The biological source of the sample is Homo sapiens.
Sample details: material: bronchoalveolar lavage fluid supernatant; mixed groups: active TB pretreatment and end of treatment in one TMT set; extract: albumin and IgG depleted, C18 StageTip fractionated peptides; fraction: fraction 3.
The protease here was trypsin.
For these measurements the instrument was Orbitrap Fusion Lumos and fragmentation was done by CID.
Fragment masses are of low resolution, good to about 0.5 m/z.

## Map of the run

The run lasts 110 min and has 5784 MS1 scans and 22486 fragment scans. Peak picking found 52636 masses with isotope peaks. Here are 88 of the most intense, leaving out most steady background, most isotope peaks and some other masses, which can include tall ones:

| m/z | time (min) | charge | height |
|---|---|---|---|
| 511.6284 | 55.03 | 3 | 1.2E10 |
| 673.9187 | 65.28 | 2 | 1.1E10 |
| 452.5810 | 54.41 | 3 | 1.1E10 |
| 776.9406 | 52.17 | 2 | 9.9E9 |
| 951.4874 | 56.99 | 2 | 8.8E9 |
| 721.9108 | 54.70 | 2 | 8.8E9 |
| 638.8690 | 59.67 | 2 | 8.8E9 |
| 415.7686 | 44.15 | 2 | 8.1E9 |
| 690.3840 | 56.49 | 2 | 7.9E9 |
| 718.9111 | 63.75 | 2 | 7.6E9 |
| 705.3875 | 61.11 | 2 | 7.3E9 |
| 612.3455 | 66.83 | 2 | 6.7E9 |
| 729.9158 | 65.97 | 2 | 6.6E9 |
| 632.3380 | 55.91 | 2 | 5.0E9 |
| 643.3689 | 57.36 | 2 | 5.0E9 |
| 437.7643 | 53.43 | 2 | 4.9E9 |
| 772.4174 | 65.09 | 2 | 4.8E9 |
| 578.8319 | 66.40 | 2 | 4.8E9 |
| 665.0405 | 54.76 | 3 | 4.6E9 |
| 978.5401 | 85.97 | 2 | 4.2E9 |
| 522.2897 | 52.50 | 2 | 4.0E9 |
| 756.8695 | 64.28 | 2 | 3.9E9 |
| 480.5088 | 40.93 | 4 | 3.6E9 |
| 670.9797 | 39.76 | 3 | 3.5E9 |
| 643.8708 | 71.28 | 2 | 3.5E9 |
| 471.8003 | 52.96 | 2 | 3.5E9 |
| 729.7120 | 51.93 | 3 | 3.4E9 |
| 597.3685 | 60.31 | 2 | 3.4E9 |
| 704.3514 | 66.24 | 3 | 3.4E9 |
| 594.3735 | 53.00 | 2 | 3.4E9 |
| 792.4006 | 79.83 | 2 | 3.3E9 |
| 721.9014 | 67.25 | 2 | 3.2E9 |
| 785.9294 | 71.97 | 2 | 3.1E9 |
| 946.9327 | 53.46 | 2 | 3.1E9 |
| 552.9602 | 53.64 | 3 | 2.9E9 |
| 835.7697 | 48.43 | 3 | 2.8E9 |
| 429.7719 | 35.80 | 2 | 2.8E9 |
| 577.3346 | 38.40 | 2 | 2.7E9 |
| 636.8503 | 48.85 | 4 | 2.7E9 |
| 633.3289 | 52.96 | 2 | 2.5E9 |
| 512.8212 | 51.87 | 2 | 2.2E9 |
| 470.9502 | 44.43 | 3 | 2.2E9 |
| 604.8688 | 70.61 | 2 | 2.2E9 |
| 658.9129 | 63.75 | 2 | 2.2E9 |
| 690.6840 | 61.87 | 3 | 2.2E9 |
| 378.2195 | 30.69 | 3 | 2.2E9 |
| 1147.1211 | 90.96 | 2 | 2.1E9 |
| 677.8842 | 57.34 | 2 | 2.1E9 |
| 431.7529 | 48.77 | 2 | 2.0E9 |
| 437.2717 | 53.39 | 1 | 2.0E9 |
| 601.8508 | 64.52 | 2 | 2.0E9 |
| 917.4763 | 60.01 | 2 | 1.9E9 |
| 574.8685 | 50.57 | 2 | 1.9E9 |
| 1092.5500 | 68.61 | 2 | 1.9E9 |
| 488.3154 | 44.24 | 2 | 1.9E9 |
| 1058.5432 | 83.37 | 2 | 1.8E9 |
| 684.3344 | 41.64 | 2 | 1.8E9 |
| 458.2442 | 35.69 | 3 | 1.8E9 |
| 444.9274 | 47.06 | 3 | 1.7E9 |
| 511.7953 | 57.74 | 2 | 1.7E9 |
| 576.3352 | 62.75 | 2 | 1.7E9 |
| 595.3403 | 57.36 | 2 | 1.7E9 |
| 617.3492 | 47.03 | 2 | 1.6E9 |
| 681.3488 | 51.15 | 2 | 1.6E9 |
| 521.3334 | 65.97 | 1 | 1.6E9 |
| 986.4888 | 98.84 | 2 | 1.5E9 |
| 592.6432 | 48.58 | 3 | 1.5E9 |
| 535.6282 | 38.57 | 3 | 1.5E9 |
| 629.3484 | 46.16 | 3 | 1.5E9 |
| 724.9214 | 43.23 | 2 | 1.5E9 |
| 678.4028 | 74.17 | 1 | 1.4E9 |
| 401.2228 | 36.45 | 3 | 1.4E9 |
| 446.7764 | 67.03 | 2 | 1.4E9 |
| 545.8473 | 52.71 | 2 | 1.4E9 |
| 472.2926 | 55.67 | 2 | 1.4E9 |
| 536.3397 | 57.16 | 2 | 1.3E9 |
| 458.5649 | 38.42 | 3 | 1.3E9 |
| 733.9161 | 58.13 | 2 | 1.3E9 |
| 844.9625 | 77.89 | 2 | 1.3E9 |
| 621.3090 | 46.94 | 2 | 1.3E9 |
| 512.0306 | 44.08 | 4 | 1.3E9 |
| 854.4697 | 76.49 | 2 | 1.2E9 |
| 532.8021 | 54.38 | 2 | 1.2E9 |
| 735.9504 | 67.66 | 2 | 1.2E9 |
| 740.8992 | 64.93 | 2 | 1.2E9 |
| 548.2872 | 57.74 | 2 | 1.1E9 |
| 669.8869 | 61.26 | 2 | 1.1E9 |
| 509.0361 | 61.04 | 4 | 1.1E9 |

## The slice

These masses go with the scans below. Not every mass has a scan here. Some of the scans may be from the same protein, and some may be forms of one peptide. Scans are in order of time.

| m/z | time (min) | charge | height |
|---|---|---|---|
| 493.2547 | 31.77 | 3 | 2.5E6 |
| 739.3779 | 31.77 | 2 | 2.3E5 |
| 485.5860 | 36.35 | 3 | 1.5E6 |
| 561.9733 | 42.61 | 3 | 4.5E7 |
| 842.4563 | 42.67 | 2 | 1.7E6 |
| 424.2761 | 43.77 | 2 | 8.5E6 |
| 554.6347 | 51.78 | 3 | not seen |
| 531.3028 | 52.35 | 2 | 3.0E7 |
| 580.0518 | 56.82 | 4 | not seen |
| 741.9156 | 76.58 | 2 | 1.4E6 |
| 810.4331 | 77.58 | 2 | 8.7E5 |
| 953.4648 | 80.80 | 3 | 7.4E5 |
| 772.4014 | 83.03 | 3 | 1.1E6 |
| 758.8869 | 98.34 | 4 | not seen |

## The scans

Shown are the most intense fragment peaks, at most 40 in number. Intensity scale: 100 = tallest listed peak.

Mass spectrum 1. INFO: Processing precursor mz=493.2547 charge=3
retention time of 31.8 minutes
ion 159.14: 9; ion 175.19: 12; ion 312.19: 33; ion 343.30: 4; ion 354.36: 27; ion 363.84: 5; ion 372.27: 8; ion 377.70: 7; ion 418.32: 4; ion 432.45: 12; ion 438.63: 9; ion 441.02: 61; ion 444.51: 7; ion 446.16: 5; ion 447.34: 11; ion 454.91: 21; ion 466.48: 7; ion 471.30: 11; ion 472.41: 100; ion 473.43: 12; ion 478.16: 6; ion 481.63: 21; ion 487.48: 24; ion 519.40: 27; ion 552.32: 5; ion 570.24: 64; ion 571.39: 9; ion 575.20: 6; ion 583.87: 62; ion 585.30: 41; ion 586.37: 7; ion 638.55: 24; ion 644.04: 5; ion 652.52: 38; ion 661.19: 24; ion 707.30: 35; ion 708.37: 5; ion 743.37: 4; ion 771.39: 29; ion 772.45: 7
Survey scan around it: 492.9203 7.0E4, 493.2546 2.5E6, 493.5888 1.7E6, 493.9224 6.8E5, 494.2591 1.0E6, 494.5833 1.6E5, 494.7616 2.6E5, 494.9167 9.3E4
Assigned peaks:
175.19	y1
312.19	y2
441.02	y3
570.24	y4
707.30	y5
354.36	y5++
447.34	y6++
343.30	b1
471.30	b2
585.30	b3
771.39	b4
454.91	b5++
519.40	b6++
583.87	b7++
652.52	b8++
552.32	y4-H2O
487.48	prec-H2O+++
159.14	Imm-W
571.39	y4 13C
586.37	b3 13C
708.37	y5 13C
772.45	b4 13C
Sequence: [TMT6plex]-IQNWHEEHR
Reliability: 0.99

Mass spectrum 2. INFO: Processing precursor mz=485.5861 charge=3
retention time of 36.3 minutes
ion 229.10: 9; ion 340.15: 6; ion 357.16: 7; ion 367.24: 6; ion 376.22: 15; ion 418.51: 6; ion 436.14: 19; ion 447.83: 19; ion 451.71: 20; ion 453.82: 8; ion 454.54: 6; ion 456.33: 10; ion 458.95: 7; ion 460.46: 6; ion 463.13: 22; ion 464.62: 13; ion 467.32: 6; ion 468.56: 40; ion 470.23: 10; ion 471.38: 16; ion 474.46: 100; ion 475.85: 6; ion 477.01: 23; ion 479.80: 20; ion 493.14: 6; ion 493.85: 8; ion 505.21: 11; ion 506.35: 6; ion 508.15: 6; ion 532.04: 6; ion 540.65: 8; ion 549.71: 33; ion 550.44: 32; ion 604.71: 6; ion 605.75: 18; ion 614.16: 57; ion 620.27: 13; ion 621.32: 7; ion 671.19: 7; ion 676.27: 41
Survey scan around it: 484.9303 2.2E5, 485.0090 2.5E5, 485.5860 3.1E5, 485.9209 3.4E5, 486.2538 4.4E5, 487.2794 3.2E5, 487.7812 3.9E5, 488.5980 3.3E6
Assigned peaks:
376.22	y1
505.21	y2
620.27	y3
436.14	y5++
493.14	y6++
549.71	y7++
614.16	y8++
447.83	y9+++
229.10	b2
357.16	b3
470.23	b4
475.85	b8++
340.15	b3-NH3
479.80	prec-H2O+++
Sequence: NNQIDHIDEK[TMT6plex]
Reliability: 0.99

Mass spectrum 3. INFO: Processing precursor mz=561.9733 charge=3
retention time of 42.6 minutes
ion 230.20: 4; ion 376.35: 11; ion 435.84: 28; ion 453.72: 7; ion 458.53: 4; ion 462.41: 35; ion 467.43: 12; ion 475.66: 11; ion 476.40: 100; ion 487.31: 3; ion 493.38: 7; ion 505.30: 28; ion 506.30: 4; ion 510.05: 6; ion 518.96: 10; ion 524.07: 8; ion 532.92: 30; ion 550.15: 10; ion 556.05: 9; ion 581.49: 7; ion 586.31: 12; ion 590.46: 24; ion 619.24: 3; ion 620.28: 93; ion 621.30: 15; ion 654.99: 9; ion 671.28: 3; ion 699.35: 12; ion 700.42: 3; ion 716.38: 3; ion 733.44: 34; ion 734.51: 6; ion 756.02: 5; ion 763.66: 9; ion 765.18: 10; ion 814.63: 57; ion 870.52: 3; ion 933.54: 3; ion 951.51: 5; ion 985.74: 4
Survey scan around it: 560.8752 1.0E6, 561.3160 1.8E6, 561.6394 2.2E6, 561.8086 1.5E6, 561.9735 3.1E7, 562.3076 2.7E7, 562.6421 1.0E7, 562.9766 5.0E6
Against scan 2, the neutral mass is about 229.16 Da heavier. The peaks in common include that scan's y1, y2, y3, y5++, y6++ and y7++. Shifted by that mass, divided by the ion's charge: scan 2's b3 to 586.31, b4 to 699.35, b8++ to 590.46.
Assigned peaks:
376.35	y1
505.30	y2
620.28	y3
733.44	y4
870.52	y5
435.84	y5++
493.38	y6++
550.15	y7++
586.31	b3
699.35	b4
951.51	b6
476.40	b6++
532.92	b7++
590.46	b8++
654.99	b9++
487.31	y2-H2O
716.38	y4-NH3
933.54	b6-H2O
467.43	b6-H2O++
581.49	b8-H2O++
556.05	prec-H2O+++
506.30	y2 13C
621.30	y3 13C
700.42	b4 13C
734.51	y4 13C
Sequence: [TMT6plex]-NNQIDHIDEK[TMT6plex]
Reliability: 0.99

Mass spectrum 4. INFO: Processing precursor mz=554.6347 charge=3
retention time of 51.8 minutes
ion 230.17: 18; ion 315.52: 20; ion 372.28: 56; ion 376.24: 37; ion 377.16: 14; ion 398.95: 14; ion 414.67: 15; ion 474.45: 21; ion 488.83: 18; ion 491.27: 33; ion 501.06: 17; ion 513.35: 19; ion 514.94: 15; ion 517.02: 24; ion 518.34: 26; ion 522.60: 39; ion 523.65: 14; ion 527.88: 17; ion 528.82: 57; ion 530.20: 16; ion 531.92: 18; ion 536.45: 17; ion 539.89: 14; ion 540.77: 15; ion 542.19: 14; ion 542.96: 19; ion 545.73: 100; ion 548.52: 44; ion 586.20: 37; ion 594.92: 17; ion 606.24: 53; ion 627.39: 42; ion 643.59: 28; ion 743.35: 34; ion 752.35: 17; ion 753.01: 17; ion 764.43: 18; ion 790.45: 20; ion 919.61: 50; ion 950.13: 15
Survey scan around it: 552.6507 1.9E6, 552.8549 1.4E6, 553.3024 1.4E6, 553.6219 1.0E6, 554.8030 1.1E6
Assigned peaks:
376.24	y1
491.27	y2
606.24	y3
743.35	y4
518.34	y6++
627.39	b4
790.45	b5
919.61	b6
528.82	b7++
586.20	b8++
372.28	a2
548.52	prec-H2O+++
Sequence: [TMT6plex]-GLNIYEHDDK[TMT6plex]
Reliability: 0.99

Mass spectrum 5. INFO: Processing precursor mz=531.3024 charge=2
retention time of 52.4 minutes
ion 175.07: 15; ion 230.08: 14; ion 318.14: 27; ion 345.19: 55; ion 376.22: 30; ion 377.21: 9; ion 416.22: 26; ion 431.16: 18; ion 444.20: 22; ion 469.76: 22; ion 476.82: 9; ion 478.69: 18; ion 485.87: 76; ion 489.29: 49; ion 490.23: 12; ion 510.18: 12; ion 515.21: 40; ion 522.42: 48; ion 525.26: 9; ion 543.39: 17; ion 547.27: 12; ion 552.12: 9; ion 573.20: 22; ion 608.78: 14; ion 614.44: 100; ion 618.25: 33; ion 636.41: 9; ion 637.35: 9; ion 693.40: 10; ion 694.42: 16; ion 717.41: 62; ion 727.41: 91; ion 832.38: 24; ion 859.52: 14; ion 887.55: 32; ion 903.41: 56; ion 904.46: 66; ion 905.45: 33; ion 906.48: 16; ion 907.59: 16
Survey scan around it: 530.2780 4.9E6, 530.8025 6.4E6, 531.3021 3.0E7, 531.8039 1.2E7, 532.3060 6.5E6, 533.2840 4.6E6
Assigned peaks:
175.07	y1
547.27	y4
618.25	y5
717.41	y6
345.19	b1
444.20	b2
515.21	b3
614.44	b4
727.41	b5
887.55	b6
318.14	y2-NH3
431.16	y3-NH3
416.22	a2
522.42	prec-H2O++
Sequence: [TMT6plex]-DVAVLC[Carbamidomethyl]R
Reliability: 0.99

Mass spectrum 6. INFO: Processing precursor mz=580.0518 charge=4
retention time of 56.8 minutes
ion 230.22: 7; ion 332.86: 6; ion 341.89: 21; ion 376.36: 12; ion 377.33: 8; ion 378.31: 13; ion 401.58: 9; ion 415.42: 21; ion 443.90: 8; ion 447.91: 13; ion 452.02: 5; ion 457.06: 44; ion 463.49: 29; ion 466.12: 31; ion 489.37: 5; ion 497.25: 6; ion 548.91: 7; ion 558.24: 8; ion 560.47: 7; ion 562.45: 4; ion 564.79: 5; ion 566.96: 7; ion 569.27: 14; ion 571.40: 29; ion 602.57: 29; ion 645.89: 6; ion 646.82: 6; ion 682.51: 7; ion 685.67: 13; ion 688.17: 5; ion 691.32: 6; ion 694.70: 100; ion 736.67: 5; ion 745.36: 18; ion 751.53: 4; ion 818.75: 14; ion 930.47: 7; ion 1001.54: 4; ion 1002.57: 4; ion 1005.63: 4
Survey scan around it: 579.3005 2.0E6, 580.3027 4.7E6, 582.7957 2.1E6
Assigned peaks:
376.36	y1
489.37	y2
691.32	y4
602.57	y8++
645.89	y9++
694.70	y10++
463.49	y10+++
818.75	y12++
682.51	b4
341.89	b4++
415.42	b5++
930.47	b6
688.17	b10++
548.91	b8-H2O++
466.12	b2 or b6++
558.24	b8++ or y3-H2O
685.67	y10-H2O++ or y10-NH3++
745.36	b11++ or y11++
Sequence: [TMT6plex]-VHTDFTPSPYDHDSLK[TMT6plex]
Reliability: 0.99

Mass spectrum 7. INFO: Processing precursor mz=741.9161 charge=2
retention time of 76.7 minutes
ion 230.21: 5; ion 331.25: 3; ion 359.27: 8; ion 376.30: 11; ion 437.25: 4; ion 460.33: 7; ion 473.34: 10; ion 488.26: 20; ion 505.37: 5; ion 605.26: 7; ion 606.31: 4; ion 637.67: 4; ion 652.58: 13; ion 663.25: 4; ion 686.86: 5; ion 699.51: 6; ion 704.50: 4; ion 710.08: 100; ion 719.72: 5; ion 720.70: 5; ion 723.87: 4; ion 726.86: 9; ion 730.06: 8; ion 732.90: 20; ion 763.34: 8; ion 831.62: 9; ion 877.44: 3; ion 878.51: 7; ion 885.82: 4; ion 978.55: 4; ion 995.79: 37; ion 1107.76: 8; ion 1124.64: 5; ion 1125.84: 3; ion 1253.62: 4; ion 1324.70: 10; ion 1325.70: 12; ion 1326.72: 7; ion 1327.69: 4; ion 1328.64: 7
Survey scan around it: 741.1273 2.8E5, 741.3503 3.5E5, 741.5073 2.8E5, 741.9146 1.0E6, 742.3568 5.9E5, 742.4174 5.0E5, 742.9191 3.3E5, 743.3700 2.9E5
Assigned peaks:
376.30	y1
505.37	y2
652.58	y3
995.79	y6
1124.64	y7
359.27	b1
488.26	b2
831.62	b5
978.55	b6
331.25	a1
460.33	a2
704.50	a4
1107.76	b7 or y7-NH3
732.90	prec-H2O++
1125.84	y7 13C
Sequence: [TMT6plex]-EEPFVFEK[TMT6plex]
Reliability: 0.99

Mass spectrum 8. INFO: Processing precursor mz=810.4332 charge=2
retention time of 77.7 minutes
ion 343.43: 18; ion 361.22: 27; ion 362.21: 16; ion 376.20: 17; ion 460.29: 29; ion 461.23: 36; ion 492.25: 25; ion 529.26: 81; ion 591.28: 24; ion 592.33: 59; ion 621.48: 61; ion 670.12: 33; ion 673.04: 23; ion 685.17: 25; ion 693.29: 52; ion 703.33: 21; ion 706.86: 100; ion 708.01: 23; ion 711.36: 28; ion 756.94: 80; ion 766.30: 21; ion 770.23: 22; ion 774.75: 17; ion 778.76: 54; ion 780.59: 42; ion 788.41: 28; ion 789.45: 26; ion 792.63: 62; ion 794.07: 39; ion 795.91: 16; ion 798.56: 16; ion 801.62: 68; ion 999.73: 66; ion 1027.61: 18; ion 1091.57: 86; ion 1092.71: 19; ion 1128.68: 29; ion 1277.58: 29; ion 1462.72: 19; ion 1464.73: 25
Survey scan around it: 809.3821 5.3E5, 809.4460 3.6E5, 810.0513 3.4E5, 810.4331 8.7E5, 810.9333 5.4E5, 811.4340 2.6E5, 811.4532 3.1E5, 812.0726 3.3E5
Assigned peaks:
492.25	y4
621.48	y5
1091.57	y9
1277.58	y11
343.43	b1
529.26	b3
770.23	b5
999.73	b7
1128.68	b8
376.20	y3-NH3
801.62	prec-H2O++
1092.71	y9 13C
Sequence: [TMT6plex]-LADLQNDEVAFR
Reliability: 0.70

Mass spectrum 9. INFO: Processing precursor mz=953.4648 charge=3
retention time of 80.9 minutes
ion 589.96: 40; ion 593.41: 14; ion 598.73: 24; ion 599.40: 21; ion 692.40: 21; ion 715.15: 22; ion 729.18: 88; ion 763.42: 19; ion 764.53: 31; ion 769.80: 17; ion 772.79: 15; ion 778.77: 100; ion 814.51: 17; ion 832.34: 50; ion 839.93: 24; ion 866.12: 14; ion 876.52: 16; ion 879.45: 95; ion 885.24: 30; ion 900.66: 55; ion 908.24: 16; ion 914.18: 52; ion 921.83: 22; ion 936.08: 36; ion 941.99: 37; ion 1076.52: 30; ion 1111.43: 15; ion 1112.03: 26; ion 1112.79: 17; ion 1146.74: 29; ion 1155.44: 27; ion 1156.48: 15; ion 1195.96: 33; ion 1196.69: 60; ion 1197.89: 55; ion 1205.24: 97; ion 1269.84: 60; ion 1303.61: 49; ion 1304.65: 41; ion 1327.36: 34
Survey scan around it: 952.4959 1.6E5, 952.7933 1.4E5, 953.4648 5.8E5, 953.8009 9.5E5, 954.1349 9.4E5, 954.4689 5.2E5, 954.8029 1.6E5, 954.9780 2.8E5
Assigned peaks:
1303.61	y12
832.34	y15++
593.41	b3
692.40	b4
763.42	b5
1196.69	b9
598.73	b9++
729.18	b11++
778.77	b12++
876.52	b14++
1076.52	b17++
1112.03	b18++
1155.44	b19++
1197.89	b9 13C
1304.65	y12 13C
Sequence: [TMT6plex]-HIIVAC[Carbamidomethyl]EGSPYVPVHFDASVEDST
Reliability: 0.90

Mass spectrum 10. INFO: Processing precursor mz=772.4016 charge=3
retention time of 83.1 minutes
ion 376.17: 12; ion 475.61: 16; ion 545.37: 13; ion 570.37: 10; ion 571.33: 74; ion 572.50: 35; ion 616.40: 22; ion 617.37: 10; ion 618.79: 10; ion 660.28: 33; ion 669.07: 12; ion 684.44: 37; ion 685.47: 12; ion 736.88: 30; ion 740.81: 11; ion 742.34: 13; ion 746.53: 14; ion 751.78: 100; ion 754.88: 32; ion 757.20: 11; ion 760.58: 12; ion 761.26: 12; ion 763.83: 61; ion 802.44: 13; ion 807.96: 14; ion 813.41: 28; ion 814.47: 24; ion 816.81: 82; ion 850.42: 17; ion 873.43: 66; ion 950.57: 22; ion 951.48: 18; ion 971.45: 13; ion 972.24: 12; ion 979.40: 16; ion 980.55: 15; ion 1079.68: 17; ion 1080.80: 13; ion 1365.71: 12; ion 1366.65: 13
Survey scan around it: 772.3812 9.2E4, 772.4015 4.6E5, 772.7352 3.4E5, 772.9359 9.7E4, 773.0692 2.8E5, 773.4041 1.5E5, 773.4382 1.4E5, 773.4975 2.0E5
Assigned peaks:
571.33	y5
684.44	y6
813.41	y7
950.57	y8
1079.68	y9
669.07	y11++
545.37	b3
616.40	b4
979.40	b7
618.79	b9++
1365.71	b10
751.78	b11++
816.81	b12++
971.45	b15++
850.42	b6 or y14++
572.50	y5 13C
617.37	b4 13C
685.47	y6 13C
1080.80	y9 13C
1366.65	b10 13C
Sequence: [TMT6plex]-MALAFSEQEEHELPVLSR
Reliability: 0.99

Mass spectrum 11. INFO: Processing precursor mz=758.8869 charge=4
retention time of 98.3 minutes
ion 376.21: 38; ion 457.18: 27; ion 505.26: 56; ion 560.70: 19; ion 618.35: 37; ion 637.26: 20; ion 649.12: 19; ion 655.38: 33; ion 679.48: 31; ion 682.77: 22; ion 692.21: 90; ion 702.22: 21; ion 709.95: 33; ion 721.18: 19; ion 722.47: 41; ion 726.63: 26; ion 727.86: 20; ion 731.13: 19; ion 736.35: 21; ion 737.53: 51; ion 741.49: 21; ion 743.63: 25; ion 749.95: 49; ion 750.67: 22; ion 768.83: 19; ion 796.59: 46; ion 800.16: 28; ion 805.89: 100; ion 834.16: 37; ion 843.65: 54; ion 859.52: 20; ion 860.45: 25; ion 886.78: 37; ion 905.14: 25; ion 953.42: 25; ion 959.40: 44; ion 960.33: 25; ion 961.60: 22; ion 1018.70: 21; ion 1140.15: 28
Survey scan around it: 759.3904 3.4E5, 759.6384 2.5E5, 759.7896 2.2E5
Assigned peaks:
376.21	y1
505.26	y2
618.35	y3
860.45	y5
959.40	y6
682.77	y9++
905.14	y12++
961.60	y13++
1018.70	y14++
1140.15	y16++
457.18	b2
655.38	b4
637.26	b4-H2O
736.35	b5-H2O
960.33	y6 13C
Sequence: [TMT6plex]-NIPTVNENLENYYLEVNQLEK[TMT6plex] and a calcium ion in place of two protons (+37.947 Da), position not fixed by the fragments
Reliability: 0.90

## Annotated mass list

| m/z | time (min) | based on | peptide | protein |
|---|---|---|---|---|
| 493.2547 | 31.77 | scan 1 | [TMT6plex]-IQNWHEEHR | RDX |
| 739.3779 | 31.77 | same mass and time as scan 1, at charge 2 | [TMT6plex]-IQNWHEEHR | RDX |
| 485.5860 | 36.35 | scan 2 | NNQIDHIDEK[TMT6plex] | LUM |
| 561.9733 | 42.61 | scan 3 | [TMT6plex]-NNQIDHIDEK[TMT6plex] | LUM |
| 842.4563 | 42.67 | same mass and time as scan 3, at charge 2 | [TMT6plex]-NNQIDHIDEK[TMT6plex] | LUM |
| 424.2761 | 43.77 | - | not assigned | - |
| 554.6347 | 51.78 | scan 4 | [TMT6plex]-GLNIYEHDDK[TMT6plex] | RDX |
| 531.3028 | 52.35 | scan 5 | [TMT6plex]-DVAVLC[Carbamidomethyl]R | CD5L |
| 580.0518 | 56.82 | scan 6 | [TMT6plex]-VHTDFTPSPYDHDSLK[TMT6plex] | SASH3 |
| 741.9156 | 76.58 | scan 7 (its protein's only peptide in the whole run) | [TMT6plex]-EEPFVFEK[TMT6plex] | PLCB2 (rests on one peptide) |
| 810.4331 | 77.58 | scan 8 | [TMT6plex]-LADLQNDEVAFR (uncertain) | RPS3A, if the peptide is right |
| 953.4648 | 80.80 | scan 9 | [TMT6plex]-HIIVAC[Carbamidomethyl]EGSPYVPVHFDASVEDST | RNASE1 |
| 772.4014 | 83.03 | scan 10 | [TMT6plex]-MALAFSEQEEHELPVLSR | SASH3 |
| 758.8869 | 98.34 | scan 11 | [TMT6plex]-NIPTVNENLENYYLEVNQLEK[TMT6plex] with a calcium ion in place of two protons (+37.947 Da); the site is not settled | LUM |

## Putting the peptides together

- Scans 1 and 4: 2 peptides of Radixin (RDX, P35241). These scans cover residues 172-180 and 224-233 of its 583 residues.
- Scans 2, 3 and 11: 2 peptides of Lumican (LUM, P51884). These scans cover residues 75-84 and 268-288 of its 338 residues.
- Scans 6 and 10: 2 peptides of SAM and SH3 domain-containing protein 3 (SASH3, O75995). These scans cover residues 126-143 and 180-195 of its 380 residues.